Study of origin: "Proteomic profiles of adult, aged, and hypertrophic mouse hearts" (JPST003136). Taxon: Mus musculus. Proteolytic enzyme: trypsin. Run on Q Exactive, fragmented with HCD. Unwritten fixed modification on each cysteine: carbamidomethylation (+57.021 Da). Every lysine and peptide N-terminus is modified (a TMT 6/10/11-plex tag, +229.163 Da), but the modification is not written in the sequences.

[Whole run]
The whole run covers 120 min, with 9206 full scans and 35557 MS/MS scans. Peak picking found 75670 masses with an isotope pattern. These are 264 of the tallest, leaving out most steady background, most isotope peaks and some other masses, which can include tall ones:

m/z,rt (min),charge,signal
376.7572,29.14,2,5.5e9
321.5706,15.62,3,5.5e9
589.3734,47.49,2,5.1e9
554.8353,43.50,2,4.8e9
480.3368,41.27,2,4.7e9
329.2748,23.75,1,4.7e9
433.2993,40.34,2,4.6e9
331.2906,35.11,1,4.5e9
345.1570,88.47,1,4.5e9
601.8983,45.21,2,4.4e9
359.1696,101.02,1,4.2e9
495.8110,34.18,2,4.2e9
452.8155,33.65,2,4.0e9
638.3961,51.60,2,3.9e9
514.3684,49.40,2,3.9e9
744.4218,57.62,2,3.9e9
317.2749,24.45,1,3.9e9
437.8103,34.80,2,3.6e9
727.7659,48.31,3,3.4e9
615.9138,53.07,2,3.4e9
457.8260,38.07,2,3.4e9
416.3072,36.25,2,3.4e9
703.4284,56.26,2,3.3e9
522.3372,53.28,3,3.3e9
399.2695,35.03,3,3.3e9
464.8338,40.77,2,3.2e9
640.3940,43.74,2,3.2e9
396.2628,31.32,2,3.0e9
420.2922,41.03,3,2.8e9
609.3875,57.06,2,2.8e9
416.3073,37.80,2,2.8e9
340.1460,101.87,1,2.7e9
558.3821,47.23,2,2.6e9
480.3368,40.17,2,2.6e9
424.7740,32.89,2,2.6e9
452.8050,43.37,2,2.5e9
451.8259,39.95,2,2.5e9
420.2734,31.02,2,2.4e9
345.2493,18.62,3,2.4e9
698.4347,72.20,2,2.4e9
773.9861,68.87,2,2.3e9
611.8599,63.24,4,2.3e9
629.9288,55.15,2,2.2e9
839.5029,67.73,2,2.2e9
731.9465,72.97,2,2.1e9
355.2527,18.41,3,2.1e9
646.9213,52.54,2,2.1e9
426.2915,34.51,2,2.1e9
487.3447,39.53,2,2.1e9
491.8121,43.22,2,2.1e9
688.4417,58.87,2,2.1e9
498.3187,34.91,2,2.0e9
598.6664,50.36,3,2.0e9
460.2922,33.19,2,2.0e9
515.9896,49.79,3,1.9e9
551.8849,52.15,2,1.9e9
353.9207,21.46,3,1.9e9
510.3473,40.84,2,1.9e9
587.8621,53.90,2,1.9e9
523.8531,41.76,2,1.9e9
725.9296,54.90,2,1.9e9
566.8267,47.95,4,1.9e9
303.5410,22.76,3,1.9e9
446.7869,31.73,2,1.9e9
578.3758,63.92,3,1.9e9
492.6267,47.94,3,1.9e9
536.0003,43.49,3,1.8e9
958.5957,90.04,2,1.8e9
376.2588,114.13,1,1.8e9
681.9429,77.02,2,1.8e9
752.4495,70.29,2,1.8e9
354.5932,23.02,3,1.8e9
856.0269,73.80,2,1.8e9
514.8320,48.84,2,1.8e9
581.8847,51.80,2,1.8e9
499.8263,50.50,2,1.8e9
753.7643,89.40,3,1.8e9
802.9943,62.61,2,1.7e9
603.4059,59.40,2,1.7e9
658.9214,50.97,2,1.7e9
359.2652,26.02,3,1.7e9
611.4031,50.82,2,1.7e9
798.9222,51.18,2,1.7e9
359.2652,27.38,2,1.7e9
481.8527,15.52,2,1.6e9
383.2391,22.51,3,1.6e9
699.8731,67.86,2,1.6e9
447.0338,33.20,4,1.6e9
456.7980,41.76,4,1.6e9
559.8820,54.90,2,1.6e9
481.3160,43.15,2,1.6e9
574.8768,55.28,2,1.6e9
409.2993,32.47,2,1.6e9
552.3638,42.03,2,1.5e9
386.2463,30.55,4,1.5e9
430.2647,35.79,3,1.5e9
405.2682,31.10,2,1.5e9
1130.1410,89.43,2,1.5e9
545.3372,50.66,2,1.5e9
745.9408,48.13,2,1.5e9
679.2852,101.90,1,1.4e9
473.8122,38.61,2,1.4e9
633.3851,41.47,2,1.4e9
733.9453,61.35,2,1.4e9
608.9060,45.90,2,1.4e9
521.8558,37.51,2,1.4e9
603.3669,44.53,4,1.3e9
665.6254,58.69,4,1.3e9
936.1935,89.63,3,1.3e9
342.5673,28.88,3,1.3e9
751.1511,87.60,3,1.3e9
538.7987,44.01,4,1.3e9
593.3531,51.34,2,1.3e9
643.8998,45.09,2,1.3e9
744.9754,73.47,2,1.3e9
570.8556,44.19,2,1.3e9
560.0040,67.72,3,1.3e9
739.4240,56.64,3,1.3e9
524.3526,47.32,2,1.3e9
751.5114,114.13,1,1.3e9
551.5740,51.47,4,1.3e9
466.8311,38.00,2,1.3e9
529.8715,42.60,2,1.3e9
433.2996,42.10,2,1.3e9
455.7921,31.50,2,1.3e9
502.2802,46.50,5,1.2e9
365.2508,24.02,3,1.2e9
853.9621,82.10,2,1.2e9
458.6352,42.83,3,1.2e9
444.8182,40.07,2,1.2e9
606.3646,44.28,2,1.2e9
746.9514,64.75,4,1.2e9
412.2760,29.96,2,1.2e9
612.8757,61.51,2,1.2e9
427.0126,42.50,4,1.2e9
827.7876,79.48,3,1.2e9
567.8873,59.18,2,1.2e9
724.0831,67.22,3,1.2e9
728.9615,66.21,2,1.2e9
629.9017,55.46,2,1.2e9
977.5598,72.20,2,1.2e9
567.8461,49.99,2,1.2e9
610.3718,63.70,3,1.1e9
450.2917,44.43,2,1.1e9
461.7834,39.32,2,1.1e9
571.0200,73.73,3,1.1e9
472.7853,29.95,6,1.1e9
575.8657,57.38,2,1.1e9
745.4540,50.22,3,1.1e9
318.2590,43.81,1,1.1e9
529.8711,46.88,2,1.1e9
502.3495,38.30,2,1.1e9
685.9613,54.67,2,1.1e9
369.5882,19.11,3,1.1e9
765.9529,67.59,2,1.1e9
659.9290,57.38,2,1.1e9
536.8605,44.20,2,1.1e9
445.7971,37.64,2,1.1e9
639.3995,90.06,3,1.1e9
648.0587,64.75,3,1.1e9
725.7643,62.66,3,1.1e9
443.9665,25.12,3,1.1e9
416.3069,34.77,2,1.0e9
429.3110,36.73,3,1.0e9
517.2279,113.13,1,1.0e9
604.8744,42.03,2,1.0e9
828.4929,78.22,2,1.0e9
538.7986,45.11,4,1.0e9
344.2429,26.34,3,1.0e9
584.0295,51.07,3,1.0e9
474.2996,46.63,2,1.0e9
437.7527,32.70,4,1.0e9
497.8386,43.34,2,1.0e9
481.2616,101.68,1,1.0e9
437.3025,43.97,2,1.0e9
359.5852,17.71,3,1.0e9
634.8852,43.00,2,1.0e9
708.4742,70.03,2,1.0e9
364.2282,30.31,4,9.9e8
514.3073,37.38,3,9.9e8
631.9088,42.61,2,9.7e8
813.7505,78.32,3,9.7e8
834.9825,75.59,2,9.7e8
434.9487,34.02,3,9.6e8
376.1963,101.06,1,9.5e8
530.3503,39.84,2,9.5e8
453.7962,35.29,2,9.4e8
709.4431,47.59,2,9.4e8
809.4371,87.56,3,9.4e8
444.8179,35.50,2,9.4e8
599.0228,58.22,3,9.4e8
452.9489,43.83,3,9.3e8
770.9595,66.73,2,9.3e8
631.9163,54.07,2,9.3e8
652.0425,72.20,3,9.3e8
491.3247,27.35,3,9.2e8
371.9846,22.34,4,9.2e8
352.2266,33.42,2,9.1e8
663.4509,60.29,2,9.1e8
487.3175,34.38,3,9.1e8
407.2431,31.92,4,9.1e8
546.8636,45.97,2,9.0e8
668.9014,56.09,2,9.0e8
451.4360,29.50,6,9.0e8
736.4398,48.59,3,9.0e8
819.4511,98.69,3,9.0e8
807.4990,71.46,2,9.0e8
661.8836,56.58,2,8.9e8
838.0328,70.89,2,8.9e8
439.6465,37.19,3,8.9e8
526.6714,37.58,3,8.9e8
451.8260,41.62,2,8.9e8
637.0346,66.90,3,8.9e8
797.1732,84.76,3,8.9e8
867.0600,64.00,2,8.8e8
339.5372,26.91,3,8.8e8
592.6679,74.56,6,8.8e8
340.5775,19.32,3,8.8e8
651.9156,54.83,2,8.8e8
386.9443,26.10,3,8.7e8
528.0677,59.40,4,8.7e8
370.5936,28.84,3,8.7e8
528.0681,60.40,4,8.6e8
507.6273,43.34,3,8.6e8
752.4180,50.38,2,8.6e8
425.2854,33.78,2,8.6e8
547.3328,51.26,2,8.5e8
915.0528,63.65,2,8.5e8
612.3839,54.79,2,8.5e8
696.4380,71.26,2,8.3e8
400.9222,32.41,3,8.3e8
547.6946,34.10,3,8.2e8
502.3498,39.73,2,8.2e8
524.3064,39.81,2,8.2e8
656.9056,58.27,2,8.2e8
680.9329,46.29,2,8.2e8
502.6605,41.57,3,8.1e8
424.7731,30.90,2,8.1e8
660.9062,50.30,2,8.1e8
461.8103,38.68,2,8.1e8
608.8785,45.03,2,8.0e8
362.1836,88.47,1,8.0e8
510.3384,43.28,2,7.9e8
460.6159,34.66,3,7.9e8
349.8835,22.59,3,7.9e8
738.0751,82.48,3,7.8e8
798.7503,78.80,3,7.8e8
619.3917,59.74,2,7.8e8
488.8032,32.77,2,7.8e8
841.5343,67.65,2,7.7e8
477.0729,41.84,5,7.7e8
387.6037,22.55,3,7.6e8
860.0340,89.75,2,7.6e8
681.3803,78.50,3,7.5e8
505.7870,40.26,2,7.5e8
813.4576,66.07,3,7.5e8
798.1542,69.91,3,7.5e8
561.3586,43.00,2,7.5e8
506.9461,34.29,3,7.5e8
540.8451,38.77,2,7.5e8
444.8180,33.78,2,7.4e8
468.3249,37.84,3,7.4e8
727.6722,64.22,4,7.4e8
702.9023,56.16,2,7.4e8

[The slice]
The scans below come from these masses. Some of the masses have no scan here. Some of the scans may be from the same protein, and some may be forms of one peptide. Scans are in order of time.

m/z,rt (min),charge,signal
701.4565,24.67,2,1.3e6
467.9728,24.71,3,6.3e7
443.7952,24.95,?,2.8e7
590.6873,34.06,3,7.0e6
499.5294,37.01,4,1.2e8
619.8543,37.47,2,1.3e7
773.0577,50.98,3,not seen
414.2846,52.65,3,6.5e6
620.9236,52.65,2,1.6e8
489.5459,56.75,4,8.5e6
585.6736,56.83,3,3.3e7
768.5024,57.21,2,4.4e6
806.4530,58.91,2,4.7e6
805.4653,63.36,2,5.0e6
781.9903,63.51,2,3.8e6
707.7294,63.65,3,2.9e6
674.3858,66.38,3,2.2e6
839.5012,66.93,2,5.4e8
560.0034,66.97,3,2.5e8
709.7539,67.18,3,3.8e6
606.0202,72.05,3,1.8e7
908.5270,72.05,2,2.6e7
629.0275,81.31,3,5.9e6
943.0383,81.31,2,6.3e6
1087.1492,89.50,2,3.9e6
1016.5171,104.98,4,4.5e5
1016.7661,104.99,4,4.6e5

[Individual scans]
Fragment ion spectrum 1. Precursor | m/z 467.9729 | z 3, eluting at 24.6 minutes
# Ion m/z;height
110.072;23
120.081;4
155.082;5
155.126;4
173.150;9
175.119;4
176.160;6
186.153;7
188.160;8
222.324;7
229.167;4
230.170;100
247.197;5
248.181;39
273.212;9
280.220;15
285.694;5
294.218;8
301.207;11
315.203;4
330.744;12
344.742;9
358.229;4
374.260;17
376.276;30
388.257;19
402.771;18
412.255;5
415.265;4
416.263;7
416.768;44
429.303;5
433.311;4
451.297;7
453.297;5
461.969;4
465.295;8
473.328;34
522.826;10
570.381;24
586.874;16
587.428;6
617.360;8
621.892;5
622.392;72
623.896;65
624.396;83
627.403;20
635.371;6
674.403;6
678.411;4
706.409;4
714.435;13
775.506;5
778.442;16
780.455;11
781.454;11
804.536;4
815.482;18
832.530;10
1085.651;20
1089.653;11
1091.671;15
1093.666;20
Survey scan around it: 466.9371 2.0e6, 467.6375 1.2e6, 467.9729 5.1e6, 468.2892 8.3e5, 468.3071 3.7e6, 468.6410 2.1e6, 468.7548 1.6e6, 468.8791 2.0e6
Peaks accounted for:
376.276 y(1) +K
473.328 y(2) +P
570.381 y(3) +P
285.694 y(3)++
627.403 y(4) +G
714.435 y(5) +S
815.482 y(6) +T
587.428 b(1) +K
294.218 b(1)++
344.742 b(2)++ +T
775.506 b(3) +S
388.257 b(3)++
832.530 b(4) +G
416.768 b(4)++
465.295 b(5)++ +P
804.536 a(4)
461.969 precursor-H2O+++
230.170 tag ion
Matches:
  KTSGPPK | 0.99
From: Cysteine-rich protein 2 (Crip2, Q9DCT8)

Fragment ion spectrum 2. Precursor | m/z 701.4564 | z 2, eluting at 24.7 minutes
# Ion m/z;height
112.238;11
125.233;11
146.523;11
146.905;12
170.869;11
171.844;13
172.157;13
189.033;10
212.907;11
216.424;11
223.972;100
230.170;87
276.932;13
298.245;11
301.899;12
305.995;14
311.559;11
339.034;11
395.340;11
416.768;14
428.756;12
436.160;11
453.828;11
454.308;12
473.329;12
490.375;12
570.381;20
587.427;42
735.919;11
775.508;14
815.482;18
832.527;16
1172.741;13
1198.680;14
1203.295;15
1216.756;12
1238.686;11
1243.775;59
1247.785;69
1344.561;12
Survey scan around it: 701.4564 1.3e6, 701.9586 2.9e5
Same neutral mass as scan 1, at another charge and at about the same time. The peaks in common include scan 1's b(1), b(3), b(4), b(4)++, y(2), y(3) and y(6).
Peaks accounted for:
473.329 y(2) +PK
570.381 y(3) +P
815.482 y(6) +TSG
587.427 b(1) +K
775.508 b(3) +TS
832.527 b(4) +G
416.768 b(4)++
230.170 tag ion
Matches:
  KTSGPPK | 0.85
  another sequence or form | 0.15
From: Cysteine-rich protein 2 (Crip2, Q9DCT8)

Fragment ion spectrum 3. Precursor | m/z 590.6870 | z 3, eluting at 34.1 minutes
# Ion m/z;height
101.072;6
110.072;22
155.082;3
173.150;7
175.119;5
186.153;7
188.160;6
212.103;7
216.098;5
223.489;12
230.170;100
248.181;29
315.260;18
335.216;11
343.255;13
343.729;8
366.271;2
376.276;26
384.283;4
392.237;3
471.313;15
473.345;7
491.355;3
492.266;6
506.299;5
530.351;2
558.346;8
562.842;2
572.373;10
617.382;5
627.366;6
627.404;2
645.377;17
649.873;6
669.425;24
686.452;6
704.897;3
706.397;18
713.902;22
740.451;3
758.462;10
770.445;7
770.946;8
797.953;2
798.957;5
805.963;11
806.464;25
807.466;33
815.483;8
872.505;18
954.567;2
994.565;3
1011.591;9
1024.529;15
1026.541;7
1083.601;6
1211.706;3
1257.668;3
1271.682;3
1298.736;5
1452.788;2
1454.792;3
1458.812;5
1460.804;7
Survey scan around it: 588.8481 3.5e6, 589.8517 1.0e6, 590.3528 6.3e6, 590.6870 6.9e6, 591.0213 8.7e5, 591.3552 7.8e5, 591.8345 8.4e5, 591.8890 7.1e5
Peaks accounted for:
376.276 y(1) +K
686.452 y(4) +PGR
343.729 y(4)++
954.567 y(7) +GPN
1011.591 y(8) +G
506.299 y(8)++
562.842 y(9)++ +I
1211.706 y(10) +S
1298.736 y(11) +S
649.873 y(11)++
713.902 y(12)++ +Q
343.255 b(1) +I
471.313 b(2) +Q
558.346 b(3) +S
645.377 b(4) +S
758.462 b(5) +I
815.483 b(6) +G
872.505 b(7) +G
1083.601 b(9) +PN
572.373 y(3)-NH3
669.425 y(4)-NH3
335.216 y(4)-NH3++
392.237 y(5)-NH3++
994.565 y(8)-NH3
704.897 y(12)-H2O++
627.366 b(4)-H2O
740.451 b(5)-H2O
315.260 a(1)
530.351 a(3)
617.382 a(4)
155.082 internal GP
212.103 internal PN
216.098 internal QS
101.072 Q immonium
230.170 tag ion
Matches:
  IQSSIGGPNPGRK at M+1 | 0.99
From: NHL repeat-containing protein 2 (Nhlrc2, Q8BZW8)

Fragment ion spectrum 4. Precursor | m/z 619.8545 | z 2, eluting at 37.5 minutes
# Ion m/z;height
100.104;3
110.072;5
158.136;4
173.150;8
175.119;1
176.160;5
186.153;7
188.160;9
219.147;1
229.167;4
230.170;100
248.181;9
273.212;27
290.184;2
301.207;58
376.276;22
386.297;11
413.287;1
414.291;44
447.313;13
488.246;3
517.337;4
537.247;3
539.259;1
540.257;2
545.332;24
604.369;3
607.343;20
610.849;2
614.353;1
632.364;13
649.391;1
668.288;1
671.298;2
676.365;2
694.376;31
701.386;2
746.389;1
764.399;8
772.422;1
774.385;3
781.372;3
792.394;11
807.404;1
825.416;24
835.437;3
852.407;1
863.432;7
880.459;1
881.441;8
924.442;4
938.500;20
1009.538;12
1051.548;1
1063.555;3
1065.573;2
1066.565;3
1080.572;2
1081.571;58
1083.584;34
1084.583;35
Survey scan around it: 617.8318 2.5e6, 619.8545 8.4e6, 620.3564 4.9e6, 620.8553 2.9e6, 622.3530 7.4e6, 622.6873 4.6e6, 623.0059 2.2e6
Peaks accounted for:
376.276 y(1) +K
447.313 y(2) +A
607.343 y(3) +C
694.376 y(4) +S
825.416 y(5) +M
938.500 y(6) +L
301.207 b(1) +A
414.291 b(2) +L
545.332 b(3) +M
632.364 b(4) +S
792.394 b(5) +C
863.432 b(6) +A
676.365 y(4)-H2O
807.404 y(5)-H2O
614.353 b(4)-H2O
774.385 b(5)-H2O
273.212 a(1)
386.297 a(2)
517.337 a(3)
604.369 a(4)
764.399 a(5)
835.437 a(6)
610.849 precursor-H2O++
230.170 tag ion
Matches:
  ALMSCAK | 0.99
From: Aldo-keto reductase family 1 member B1 (Akr1b1, P45376)

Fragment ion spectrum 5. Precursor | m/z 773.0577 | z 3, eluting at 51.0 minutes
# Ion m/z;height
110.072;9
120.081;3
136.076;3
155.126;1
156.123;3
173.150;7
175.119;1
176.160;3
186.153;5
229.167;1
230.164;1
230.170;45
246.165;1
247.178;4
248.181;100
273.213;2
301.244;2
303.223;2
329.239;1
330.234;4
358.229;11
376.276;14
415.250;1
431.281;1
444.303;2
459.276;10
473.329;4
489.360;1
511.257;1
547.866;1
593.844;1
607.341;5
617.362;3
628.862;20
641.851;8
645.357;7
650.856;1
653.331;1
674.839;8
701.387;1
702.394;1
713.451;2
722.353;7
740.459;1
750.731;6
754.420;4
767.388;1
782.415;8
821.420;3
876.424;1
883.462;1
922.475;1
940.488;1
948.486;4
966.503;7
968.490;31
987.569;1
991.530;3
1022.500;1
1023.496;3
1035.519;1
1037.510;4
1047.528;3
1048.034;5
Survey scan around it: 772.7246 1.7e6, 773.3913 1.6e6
Peaks accounted for: none
Matches: none found

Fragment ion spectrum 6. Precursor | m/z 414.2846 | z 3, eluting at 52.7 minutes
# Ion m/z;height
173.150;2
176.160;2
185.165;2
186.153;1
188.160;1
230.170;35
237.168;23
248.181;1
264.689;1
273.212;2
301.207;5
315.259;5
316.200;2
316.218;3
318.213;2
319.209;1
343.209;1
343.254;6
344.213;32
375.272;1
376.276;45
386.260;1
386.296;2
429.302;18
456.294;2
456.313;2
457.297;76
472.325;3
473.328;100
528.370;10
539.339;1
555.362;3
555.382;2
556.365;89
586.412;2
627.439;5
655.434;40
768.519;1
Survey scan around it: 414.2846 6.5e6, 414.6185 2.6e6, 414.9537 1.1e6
Peaks accounted for:
376.276 y(1) +K
473.328 y(2) +P
237.168 y(2)++
586.412 y(3) +I
344.213 b(1) +N
457.297 b(2) +L
556.365 b(3) +V
655.434 b(4) +V
768.519 b(5) +I
539.339 b(3)-NH3
316.218 a(1)
429.302 a(2)
528.370 a(3)
627.439 a(4)
230.170 tag ion
Matches:
  NLVVIPK | 0.99
From: Aldo-keto reductase family 1 member B1 (Akr1b1, P45376)

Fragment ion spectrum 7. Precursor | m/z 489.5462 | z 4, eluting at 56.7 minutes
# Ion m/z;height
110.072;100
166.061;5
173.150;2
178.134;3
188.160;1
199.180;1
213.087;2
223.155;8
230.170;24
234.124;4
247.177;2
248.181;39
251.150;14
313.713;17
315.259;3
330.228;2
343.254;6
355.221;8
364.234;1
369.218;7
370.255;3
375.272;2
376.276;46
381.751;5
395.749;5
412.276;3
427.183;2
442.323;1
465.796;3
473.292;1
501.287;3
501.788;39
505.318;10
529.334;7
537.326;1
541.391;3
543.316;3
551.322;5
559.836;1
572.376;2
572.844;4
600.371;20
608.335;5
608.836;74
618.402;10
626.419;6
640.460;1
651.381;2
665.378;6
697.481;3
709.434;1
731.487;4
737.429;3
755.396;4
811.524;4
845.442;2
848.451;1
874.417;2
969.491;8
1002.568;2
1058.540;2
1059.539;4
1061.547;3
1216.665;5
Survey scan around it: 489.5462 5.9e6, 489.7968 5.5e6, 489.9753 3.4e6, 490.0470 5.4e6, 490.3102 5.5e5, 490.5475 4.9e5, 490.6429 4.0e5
Peaks accounted for: none
Matches: no peptide assigned

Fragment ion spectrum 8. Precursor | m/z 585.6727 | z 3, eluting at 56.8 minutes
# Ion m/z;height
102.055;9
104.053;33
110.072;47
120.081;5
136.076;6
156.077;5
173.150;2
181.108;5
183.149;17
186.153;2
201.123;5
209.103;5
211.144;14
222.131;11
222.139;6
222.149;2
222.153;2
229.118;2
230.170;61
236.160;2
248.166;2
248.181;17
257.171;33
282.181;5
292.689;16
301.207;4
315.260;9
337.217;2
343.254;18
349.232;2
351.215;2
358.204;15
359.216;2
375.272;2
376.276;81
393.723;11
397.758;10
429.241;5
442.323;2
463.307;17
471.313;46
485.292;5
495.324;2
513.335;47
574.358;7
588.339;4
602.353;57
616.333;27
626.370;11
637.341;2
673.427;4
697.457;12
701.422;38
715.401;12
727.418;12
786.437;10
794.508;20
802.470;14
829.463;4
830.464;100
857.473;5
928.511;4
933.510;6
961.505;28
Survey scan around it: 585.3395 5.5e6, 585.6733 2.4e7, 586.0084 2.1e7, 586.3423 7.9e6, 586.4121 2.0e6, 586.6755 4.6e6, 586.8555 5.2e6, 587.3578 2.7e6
Peaks accounted for:
376.276 y(1) +K
513.335 y(2) +H
257.171 y(2)++
292.689 y(3)++ +A
697.457 y(4) +L
349.232 y(4)++
794.508 y(5) +P
397.758 y(5)++
343.254 b(1) +L
471.313 b(2) +Q
602.353 b(3) +M
701.422 b(4) +V
830.464 b(5) +E
961.505 b(6) +M
495.324 y(2)-H2O
315.260 a(1)
574.358 a(3)
673.427 a(4)
802.470 a(5)
933.510 a(6)
181.108 internal AH-CO
183.149 internal PL-CO
201.123 internal VE-CO
209.103 internal AH
211.144 internal PL
229.118 internal VE
282.181 internal PLA
102.055 E immonium
104.053 M immonium
110.072 H immonium
230.170 tag ion
Matches:
  LQMVEMPLAHK | 0.99
From: Serpin H1 (Serpinh1, P19324)

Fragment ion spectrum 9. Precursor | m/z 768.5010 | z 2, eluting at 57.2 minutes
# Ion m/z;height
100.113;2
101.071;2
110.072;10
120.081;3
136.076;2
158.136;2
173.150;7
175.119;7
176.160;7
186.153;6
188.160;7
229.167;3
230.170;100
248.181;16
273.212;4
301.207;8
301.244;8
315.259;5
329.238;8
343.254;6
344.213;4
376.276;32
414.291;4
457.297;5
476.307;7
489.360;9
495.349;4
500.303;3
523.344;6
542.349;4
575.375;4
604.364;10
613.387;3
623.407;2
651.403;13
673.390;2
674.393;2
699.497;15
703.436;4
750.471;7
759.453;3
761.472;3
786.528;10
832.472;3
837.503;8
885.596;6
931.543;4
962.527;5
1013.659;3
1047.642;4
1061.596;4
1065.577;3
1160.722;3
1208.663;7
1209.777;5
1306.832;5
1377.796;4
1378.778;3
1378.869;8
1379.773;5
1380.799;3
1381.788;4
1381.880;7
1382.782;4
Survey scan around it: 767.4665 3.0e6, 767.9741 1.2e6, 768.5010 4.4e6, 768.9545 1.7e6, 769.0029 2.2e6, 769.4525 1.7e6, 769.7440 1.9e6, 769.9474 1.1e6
Peaks accounted for:
376.276 y(1) +K
489.360 y(2) +I
699.497 y(4) +PL
786.528 y(5) +S
885.596 y(6) +V
1013.659 y(7) +Q
1209.777 y(9) +PV
523.344 b(3) +PPV
651.403 b(4) +Q
750.471 b(5) +V
837.503 b(6) +S
1047.642 b(8) +PL
1160.722 b(9) +I
495.349 a(3)
623.407 a(4)
101.071 Q immonium
230.170 tag ion
Matches:
  PPVQVSPLIK | 0.99
From: ATP synthase F(0) complex subunit e, mitochondrial (Atp5me, Q06185)

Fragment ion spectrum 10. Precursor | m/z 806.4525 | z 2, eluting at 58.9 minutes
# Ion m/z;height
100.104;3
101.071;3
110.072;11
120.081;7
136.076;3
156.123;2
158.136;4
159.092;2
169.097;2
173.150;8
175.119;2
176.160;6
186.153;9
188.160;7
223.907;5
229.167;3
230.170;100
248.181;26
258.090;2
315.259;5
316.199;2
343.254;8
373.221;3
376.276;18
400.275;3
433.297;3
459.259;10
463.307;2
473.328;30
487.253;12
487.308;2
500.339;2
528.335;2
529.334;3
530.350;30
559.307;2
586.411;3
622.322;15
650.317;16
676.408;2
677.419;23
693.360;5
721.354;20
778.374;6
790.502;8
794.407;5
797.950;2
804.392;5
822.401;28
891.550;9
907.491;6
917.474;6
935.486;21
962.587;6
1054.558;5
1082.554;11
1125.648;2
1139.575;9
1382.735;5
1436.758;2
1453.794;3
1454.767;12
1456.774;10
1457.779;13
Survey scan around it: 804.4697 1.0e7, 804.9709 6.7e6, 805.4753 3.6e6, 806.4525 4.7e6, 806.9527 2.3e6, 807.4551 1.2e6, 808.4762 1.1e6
Peaks accounted for:
376.276 y(1) +K
473.328 y(2) +P
530.350 y(3) +G
677.419 y(4) +F
790.502 y(5) +L
891.550 y(6) +T
962.587 y(7) +A
1125.648 y(8) +Y
487.253 b(2) +PC
650.317 b(3) +Y
721.354 b(4) +A
822.401 b(5) +T
935.486 b(6) +L
1082.554 b(7) +F
1139.575 b(8) +G
804.392 b(5)-H2O
917.474 b(6)-H2O
459.259 a(2)
622.322 a(3)
693.360 a(4)
794.407 a(5)
907.491 a(6)
1054.558 a(7)
120.081 F immonium
136.076 Y immonium
230.170 tag ion
Matches:
  PCYATLFGPK | 0.99
From: Cysteine-rich protein 2 (Crip2, Q9DCT8)

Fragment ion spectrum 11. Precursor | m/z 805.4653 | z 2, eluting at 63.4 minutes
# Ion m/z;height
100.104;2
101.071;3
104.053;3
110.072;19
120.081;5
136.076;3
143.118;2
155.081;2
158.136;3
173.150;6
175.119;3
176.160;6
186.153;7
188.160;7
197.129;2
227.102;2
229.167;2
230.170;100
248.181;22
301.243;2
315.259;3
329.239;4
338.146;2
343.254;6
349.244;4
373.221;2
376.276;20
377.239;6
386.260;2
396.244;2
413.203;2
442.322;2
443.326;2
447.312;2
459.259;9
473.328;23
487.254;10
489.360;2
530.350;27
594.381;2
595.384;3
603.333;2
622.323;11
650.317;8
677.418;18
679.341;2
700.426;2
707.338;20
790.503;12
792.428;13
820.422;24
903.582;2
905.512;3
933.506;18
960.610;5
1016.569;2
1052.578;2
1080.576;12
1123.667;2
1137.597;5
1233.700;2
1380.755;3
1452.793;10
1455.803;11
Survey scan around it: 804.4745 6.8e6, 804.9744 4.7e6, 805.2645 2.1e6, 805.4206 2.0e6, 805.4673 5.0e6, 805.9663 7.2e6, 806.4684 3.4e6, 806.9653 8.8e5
Peaks accounted for:
376.276 y(1) +K
473.328 y(2) +P
530.350 y(3) +G
677.418 y(4) +F
790.503 y(5) +L
903.582 y(6) +I
960.610 y(7) +G
1123.667 y(8) +Y
487.254 b(2) +PC
650.317 b(3) +Y
707.338 b(4) +G
820.422 b(5) +I
933.506 b(6) +L
1080.576 b(7) +F
1137.597 b(8) +G
459.259 a(2)
622.323 a(3)
679.341 a(4)
792.428 a(5)
905.512 a(6)
1052.578 a(7)
155.081 internal GP
120.081 F immonium
136.076 Y immonium
230.170 tag ion
Matches:
  PCYGILFGPK | 0.99
From: Cysteine-rich protein 2 (Crip2, Q9DCT8)

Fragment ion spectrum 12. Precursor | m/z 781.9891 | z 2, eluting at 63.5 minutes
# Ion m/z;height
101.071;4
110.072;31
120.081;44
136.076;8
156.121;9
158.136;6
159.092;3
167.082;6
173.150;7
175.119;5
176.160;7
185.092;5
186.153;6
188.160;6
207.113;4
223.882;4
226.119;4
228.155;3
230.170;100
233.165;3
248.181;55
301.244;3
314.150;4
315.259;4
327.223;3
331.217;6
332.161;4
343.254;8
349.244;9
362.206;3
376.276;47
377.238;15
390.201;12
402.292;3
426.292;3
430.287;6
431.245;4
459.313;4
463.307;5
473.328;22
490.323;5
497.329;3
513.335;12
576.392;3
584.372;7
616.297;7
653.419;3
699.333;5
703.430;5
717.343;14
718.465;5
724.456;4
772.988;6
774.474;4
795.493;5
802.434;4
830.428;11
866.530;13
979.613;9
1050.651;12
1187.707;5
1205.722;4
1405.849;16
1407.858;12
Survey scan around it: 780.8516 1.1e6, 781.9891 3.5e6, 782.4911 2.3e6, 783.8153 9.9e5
Peaks accounted for:
376.276 y(1) +K
463.307 y(2) +S
576.392 y(3) +I
718.465 y(5) +AA
377.238 b(1) +F
490.323 b(2) +L
774.474 b(6)
1187.707 b(11)
349.244 a(1)
772.988 precursor-H2O++
120.081 F immonium
230.170 tag ion
Matches:
  FLAGGVAAAISK | 0.99
From: ADP/ATP translocase 2 (Slc25a5, P51881)

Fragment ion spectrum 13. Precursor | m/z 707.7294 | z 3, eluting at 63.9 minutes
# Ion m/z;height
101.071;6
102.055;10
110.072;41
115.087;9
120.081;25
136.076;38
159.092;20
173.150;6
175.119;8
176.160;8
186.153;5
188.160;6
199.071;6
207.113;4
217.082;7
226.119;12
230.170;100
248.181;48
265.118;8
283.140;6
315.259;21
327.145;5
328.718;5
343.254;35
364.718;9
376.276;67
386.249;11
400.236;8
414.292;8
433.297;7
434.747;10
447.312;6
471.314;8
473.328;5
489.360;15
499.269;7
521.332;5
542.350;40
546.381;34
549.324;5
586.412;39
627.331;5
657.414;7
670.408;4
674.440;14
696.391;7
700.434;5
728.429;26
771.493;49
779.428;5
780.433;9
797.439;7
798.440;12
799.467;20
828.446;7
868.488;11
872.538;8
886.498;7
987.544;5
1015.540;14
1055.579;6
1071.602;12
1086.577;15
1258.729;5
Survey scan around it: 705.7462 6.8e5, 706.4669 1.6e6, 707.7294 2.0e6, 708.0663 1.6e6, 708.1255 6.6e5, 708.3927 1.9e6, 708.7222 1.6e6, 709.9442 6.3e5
Peaks accounted for:
376.276 y(1) +K
489.360 y(2) +L
546.381 y(3) +G
674.440 y(4) +Q
771.493 y(5) +P
386.249 y(5)++
872.538 y(6) +T
343.254 b(1) +L
414.292 b(2) +A
471.314 b(3) +G
542.350 b(4) +A
728.429 b(5) +W
799.467 b(6) +A
886.498 b(7) +S
1015.540 b(8) +E
1086.577 b(9) +A
657.414 y(4)-NH3
868.488 b(7)-H2O
315.259 a(1)
700.434 a(5)
987.544 a(8)
199.071 internal SE-H2O
217.082 internal SE
226.119 internal PQ
265.118 internal YT
283.140 internal PQG
101.071 Q immonium
102.055 E immonium
136.076 Y immonium
159.092 W immonium
230.170 tag ion
Matches:
  LAGAWASEAYTPQGLK | 0.99
From: Cytochrome c oxidase subunit 7A2-like, mitochondrial (Cox7a2l, Q61387)

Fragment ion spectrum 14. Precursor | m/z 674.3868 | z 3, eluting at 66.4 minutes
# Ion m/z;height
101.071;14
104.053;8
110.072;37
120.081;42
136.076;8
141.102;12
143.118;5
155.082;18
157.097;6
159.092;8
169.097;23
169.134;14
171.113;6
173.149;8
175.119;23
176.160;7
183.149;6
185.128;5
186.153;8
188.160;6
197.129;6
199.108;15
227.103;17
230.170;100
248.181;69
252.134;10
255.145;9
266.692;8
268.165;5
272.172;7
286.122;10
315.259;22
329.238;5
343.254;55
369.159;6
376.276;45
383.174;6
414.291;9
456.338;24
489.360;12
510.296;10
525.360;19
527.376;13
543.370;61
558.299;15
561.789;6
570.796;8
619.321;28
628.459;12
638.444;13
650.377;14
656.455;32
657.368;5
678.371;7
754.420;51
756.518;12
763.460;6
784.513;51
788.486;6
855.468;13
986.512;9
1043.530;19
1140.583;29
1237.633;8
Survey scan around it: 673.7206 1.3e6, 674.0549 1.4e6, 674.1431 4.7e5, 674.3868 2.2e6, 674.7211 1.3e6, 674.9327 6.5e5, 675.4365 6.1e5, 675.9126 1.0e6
Peaks accounted for:
175.119 y(1) +R
272.172 y(2) +P
558.299 y(5) +SQA
657.368 y(6) +V
754.420 y(7) +P
855.468 y(8) +T
986.512 y(9) +M
1043.530 y(10) +G
1140.583 y(11) +P
570.796 y(11)++
1237.633 y(12) +P
619.321 y(12)++
343.254 b(1) +L
456.338 b(2) +L
543.370 b(3) +S
656.455 b(4) +L
784.513 b(5) +Q
255.145 y(2)-NH3
561.789 y(11)-H2O++
525.360 b(3)-H2O
638.444 b(4)-H2O
315.259 a(1)
628.459 a(4)
756.518 a(5)
141.102 internal AP-CO
155.082 internal PG
169.097 internal AP
169.134 internal PV-CO
171.113 internal TP-CO
197.129 internal PV
199.108 internal TP
252.134 internal PPG
286.122 internal PGM
383.174 internal PPGM
101.071 Q immonium
104.053 M immonium
230.170 tag ion
Matches:
  LLSLQPPGMTPVSQAPR | 0.99
From: Coronin-7 (Coro7, Q9D2V7)

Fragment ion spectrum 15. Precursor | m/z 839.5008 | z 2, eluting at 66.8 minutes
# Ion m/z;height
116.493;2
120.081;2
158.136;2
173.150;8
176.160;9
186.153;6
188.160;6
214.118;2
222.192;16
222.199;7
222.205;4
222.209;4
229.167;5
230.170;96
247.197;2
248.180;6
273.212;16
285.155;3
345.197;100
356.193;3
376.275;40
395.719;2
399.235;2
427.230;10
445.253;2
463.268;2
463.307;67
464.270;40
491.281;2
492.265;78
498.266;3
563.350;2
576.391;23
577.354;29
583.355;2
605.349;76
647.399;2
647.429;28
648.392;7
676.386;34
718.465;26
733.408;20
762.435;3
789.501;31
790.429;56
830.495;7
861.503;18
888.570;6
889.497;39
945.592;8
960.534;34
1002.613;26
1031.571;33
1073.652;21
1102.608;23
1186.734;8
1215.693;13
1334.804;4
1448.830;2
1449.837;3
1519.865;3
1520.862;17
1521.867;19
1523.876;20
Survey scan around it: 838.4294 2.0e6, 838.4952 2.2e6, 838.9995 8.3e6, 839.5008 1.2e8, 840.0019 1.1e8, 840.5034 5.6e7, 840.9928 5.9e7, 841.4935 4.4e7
Relative to scan 12, the neutral mass is about 115.02 Da heavier. The peaks in common include scan 12's y(1), y(2), y(3) and y(5). Shifted by that mass: scan 12's b(1) to 492.265 (b(2) here), b(2) to 605.349 (b(3) here), b(6) to 889.497 (b(7) here).
Peaks accounted for:
376.275 y(1) +K
463.307 y(2) +S
576.391 y(3) +I
647.429 y(4) +A
718.465 y(5) +A
789.501 y(6) +A
888.570 y(7) +V
945.592 y(8) +G
1002.613 y(9) +G
1073.652 y(10) +A
1186.734 y(11) +L
345.197 b(1) +D
492.265 b(2) +F
605.349 b(3) +L
676.386 b(4) +A
733.408 b(5) +G
790.429 b(6) +G
889.497 b(7) +V
960.534 b(8) +A
1031.571 b(9) +A
1102.608 b(10) +A
1215.693 b(11) +I
464.270 a(2)
577.354 a(3)
648.392 a(4)
762.435 a(6)
861.503 a(7)
830.495 precursor-H2O++
214.118 internal GGV
285.155 internal AGGV
120.081 F immonium
230.170 tag ion
Matches:
  DFLAGGVAAAISK | 0.99
From: ADP/ATP translocase 2 (Slc25a5, P51881)

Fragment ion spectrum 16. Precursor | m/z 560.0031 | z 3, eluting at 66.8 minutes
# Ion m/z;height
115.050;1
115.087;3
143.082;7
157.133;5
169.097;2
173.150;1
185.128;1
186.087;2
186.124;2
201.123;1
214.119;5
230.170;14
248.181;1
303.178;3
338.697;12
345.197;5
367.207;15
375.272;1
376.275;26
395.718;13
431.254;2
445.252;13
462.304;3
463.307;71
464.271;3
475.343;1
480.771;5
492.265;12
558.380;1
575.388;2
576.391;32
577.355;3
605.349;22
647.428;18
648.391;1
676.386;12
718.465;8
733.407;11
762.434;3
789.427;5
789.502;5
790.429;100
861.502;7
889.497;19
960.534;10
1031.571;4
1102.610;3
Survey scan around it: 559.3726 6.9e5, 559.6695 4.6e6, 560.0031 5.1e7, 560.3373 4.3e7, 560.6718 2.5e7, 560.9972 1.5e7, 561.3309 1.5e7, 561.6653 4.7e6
Same neutral mass as scan 15, at another charge and at about the same time. Shared peaks include scan 15's b(9), b(10), y(1), y(2), y(3), y(4), y(5) and y(6).
Peaks accounted for:
376.275 y(1) +K
463.307 y(2) +S
576.391 y(3) +I
647.428 y(4) +A
718.465 y(5) +A
789.502 y(6) +A
345.197 b(1) +D
492.265 b(2) +F
605.349 b(3) +L
676.386 b(4) +A
733.407 b(5) +G
790.429 b(6) +G
889.497 b(7) +V
960.534 b(8) +A
1031.571 b(9) +A
1102.610 b(10) +A
558.380 y(3)-H2O
464.271 a(2)
577.355 a(3)
648.391 a(4)
762.434 a(6)
861.502 a(7)
115.050 internal GG
115.087 internal AA-CO
143.082 internal AA
157.133 internal LA-CO
185.128 internal LA
186.087 internal AGG
201.123 internal IS
214.119 internal GGV
230.170 tag ion
Matches:
  DFLAGGVAAAISK | 0.99
From: ADP/ATP translocase 2 (Slc25a5, P51881)

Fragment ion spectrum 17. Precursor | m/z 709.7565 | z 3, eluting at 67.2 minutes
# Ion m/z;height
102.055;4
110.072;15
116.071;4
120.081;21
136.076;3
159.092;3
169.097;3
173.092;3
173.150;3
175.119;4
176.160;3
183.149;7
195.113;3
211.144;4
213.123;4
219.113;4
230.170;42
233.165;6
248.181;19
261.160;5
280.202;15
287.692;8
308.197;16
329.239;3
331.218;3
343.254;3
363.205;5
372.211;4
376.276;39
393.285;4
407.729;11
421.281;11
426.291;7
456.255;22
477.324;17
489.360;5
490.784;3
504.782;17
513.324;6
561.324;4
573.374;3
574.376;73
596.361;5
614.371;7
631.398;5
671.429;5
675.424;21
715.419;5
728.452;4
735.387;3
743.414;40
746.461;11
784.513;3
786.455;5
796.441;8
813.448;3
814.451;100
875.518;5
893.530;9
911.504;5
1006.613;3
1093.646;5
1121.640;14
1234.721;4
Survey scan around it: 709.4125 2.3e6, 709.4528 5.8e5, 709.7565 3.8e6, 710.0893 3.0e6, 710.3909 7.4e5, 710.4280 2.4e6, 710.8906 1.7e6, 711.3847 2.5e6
Peaks accounted for:
376.276 y(1) +K
477.324 y(2) +T
574.376 y(3) +P
287.692 y(3)++
675.424 y(4) +T
746.461 y(5) +A
893.530 y(6) +F
1006.613 y(7) +I
426.291 b(2) +PV
513.324 b(3) +S
614.371 b(4) +T
743.414 b(5) +E
814.451 b(6) +A
911.504 b(7) +P
1121.640 b(9) +PI
1234.721 b(10) +I
728.452 y(5)-H2O
875.518 y(6)-H2O
596.361 b(4)-H2O
796.441 b(6)-H2O
715.419 a(5)
786.455 a(6)
1093.646 a(9)
169.097 internal AP
173.092 internal AT
183.149 internal PI-CO
195.113 internal PP
211.144 internal PI
219.113 internal FA
233.165 internal IF-CO
261.160 internal IF
308.197 internal PPI
421.281 internal PPII
102.055 E immonium
120.081 F immonium
230.170 tag ion
Matches:
  PVSTEAPPIIFATPTK | 0.99
From: Cytochrome c oxidase subunit 7A2-like, mitochondrial (Cox7a2l, Q61387)

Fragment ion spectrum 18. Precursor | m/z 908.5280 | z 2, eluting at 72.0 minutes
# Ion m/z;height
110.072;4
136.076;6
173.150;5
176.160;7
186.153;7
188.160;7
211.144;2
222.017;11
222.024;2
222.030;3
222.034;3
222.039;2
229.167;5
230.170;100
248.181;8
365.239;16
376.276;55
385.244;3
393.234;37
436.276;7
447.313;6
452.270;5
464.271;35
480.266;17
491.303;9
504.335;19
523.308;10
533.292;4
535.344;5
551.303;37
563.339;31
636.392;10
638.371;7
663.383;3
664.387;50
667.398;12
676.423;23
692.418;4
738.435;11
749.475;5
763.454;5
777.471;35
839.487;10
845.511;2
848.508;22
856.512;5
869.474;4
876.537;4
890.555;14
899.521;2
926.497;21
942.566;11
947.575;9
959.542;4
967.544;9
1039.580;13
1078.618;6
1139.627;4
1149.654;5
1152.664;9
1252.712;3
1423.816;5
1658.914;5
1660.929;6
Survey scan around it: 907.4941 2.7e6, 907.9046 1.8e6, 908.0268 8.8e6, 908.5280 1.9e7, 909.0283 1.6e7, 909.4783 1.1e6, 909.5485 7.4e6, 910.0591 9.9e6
Peaks accounted for:
376.276 y(1) +K
447.313 y(2) +A
504.335 y(3) +G
667.398 y(4) +Y
738.435 y(5) +A
869.474 y(6) +M
926.497 y(7) +G
1039.580 y(8) +I
1152.664 y(9) +I
1423.816 y(12) +SAL
393.234 b(1) +Y
480.266 b(2) +S
551.303 b(3) +A
664.387 b(4) +L
777.471 b(5) +I
890.555 b(6) +I
947.575 b(7) +G
1078.618 b(8) +M
1149.654 b(9) +A
533.292 b(3)-H2O
365.239 a(1)
452.270 a(2)
523.308 a(3)
636.392 a(4)
749.475 a(5)
899.521 precursor-H2O++
385.244 internal SALI
136.076 Y immonium
230.170 tag ion
Matches:
  YSALIIGMAYGAK | 0.99
From: ATP synthase F(0) complex subunit e, mitochondrial (Atp5me, Q06185)

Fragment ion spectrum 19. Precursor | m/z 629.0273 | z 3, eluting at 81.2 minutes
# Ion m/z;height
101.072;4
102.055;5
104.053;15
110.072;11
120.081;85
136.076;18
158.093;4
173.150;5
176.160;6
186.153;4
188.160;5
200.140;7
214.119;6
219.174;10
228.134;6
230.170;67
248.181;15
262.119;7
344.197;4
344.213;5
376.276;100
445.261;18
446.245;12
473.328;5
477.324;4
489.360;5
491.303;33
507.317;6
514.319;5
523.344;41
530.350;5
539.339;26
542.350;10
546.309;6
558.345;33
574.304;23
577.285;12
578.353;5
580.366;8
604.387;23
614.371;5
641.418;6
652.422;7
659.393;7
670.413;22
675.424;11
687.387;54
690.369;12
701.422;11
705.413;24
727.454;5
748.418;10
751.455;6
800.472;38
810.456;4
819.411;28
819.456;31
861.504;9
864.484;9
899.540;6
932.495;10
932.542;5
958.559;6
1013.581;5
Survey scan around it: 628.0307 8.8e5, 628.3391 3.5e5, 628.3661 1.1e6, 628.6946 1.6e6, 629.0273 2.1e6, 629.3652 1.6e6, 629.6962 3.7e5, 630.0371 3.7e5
Peaks accounted for:
376.276 y(1) +K
523.344 y(2) +F
670.413 y(3) +F
446.245 b(2) +TD
574.304 b(4) +GA
687.387 b(5) +L
800.472 b(6) +L
899.540 b(7) +V
1013.581 b(8) +N
546.309 a(4)
659.393 a(5)
214.119 internal VN
104.053 M immonium
120.081 F immonium
230.170 tag ion
Matches:
  TDGALLVNAMFFK | 0.99
From: Serpin H1 (Serpinh1, P19324)

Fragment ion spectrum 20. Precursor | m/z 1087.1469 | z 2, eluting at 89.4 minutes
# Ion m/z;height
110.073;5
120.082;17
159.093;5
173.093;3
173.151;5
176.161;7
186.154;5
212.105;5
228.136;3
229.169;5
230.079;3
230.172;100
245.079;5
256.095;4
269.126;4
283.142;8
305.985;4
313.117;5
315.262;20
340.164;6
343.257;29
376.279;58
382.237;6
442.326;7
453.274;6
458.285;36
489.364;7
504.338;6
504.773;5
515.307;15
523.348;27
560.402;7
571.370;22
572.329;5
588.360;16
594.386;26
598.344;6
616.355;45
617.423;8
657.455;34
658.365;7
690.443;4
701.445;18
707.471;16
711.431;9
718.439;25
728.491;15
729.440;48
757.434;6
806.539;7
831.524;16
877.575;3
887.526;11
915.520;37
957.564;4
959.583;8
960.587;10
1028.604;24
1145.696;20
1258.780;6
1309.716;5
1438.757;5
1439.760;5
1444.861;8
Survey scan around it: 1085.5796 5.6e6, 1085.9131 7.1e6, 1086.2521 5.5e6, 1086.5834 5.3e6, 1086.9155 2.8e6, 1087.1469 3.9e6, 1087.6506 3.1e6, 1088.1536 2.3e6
Peaks accounted for:
376.279 y(1) +K
523.348 y(2) +F
594.386 y(3) +A
707.471 y(4) +L
806.539 y(5) +V
877.575 y(6) +A
1145.696 y(9) +GPN
1258.780 y(10) +L
1444.861 y(11) +W
343.257 b(1) +L
458.285 b(2) +D
515.307 b(3) +G
616.355 b(4) +T
729.440 b(5) +I
915.520 b(6) +W
1028.604 b(7) +L
690.443 y(4)-NH3
598.344 b(4)-H2O
711.431 b(5)-H2O
315.262 a(1)
588.360 a(4)
701.445 a(5)
887.526 a(6)
212.105 internal PN
269.126 internal GPN
283.142 internal PNA
340.164 internal GPNA
120.082 F immonium
159.093 W immonium
230.172 tag ion
Matches:
  LDGTIWLGPNAVLAFK | 0.99
From: L-2-hydroxyglutarate dehydrogenase, mitochondrial (L2hgdh, Q91YP0)
Another precursor seems to contribute: IVEFLQSFDEITAM(+15.99)TGDGVNDAPALK, 3+, precursor 1085.91. Ions: b(2) 442.326, y(2) 489.364, y(3) 560.402, b(3) 571.370, y(4) 657.455, b(4) 718.439, y(5) 728.491, b(5) 831.524, y(7) 957.564, b(6) 959.583

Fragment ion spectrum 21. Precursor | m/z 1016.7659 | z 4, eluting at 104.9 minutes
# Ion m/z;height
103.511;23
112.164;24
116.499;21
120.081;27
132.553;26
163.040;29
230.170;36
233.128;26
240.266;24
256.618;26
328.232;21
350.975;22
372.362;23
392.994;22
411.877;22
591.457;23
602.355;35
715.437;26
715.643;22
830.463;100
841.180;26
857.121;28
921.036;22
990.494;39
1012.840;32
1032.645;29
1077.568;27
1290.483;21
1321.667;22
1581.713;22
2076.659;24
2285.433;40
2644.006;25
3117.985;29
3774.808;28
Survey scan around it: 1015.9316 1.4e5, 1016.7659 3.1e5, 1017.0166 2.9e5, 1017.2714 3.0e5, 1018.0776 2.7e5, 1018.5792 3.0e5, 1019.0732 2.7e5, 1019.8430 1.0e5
Peaks accounted for:
1077.568 y(10)
602.355 b(4)
715.437 b(5) +I
830.463 b(6) +D
990.494 b(7) +C
3774.808 b(33)
120.081 F immonium
230.170 tag ion
Matches:
  GLMAIDCPYTGIVNYQQVALSFAQDFQEAGGSILR at M+2 | 0.55
  another sequence or form | 0.45
From: L-2-hydroxyglutarate dehydrogenase, mitochondrial (L2hgdh, Q91YP0), if the peptide is right

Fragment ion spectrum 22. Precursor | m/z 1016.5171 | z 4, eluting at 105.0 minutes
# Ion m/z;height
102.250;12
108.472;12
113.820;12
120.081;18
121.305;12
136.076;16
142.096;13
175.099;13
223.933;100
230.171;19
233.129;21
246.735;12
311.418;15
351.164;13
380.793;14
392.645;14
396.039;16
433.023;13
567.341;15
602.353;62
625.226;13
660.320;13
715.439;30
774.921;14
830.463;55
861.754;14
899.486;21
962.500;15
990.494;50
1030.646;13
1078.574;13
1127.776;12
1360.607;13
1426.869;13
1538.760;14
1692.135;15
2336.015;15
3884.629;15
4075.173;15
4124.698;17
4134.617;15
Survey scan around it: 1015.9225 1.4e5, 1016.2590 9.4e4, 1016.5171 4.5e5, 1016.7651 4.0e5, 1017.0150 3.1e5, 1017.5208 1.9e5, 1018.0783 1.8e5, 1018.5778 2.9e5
Peaks accounted for:
1538.760 y(14)
602.353 b(4)
715.439 b(5) +I
830.463 b(6) +D
990.494 b(7) +C
962.500 a(7)
120.081 F immonium
136.076 Y immonium
230.171 tag ion
Matches:
  GLMAIDCPYTGIVNYQQVALSFAQDFQEAGGSILR at M+1 | 0.55
  another sequence or form | 0.45
From: L-2-hydroxyglutarate dehydrogenase, mitochondrial (L2hgdh, Q91YP0), if the peptide is right

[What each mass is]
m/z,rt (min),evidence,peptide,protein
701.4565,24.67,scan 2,KTSGPPK,Crip2
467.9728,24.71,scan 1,KTSGPPK,Crip2
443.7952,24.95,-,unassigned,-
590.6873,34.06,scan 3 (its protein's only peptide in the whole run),IQSSIGGPNPGRK at M+1,Nhlrc2 (rests on one peptide)
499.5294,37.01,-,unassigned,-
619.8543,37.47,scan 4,ALMSCAK,Akr1b1
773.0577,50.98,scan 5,unassigned,-
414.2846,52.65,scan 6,NLVVIPK,Akr1b1
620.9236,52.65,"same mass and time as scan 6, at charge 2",NLVVIPK,Akr1b1
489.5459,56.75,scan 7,unassigned,-
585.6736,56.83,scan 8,LQMVEMPLAHK,Serpinh1
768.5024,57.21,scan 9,PPVQVSPLIK,Atp5me
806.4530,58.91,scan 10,PCYATLFGPK,Crip2
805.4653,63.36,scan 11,PCYGILFGPK,Crip2
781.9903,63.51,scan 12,FLAGGVAAAISK,Slc25a5
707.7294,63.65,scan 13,LAGAWASEAYTPQGLK,Cox7a2l
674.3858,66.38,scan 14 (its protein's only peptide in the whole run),LLSLQPPGMTPVSQAPR,Coro7 (rests on one peptide)
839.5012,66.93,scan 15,DFLAGGVAAAISK,Slc25a5
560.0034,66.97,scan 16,DFLAGGVAAAISK,Slc25a5
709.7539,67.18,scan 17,PVSTEAPPIIFATPTK,Cox7a2l
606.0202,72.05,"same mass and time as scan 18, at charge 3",YSALIIGMAYGAK,Atp5me
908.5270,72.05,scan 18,YSALIIGMAYGAK,Atp5me
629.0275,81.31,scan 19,TDGALLVNAMFFK,Serpinh1
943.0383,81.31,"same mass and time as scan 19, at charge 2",TDGALLVNAMFFK,Serpinh1
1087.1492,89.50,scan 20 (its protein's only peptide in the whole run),LDGTIWLGPNAVLAFK,L2hgdh (rests on one peptide)
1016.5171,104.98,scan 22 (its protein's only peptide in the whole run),GLMAIDCPYTGIVNYQQVALSFAQDFQEAGGSILR at M+1 (uncertain),"L2hgdh, if the peptide is right (rests on one peptide)"
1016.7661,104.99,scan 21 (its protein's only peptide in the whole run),GLMAIDCPYTGIVNYQQVALSFAQDFQEAGGSILR at M+2 (uncertain),"L2hgdh, if the peptide is right (rests on one peptide)"

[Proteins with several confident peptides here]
- Scans 1, 2, 10 and 11: 3 peptides of Cysteine-rich protein 2 (Crip2, Q9DCT8). These scans cover residues 56-65, 102-108 and 177-186 of its 208 residues.
- Scans 4 and 6: 2 peptides of Aldo-keto reductase family 1 member B1 (Akr1b1, P45376). These scans cover residues 257-263 and 300-306 of its 316 residues.
- Scans 8 and 19: 2 peptides of Serpin H1 (Serpinh1, P19324). These scans cover residues 194-206 and 252-262 of its 417 residues.
- Scans 9 and 18: 2 peptides of ATP synthase F(0) complex subunit e, mitochondrial (Atp5me, Q06185). These scans cover residues 3-12 and 16-28 of its 71 residues.
- Scans 12, 15 and 16: 2 peptides of ADP/ATP translocase 2 (Slc25a5, P51881). These scans cover residues 11-23 of its 298 residues.
- Scans 13 and 17: 2 peptides of Cytochrome c oxidase subunit 7A2-like, mitochondrial (Cox7a2l, Q61387). These scans cover residues 12-43 of its 111 residues.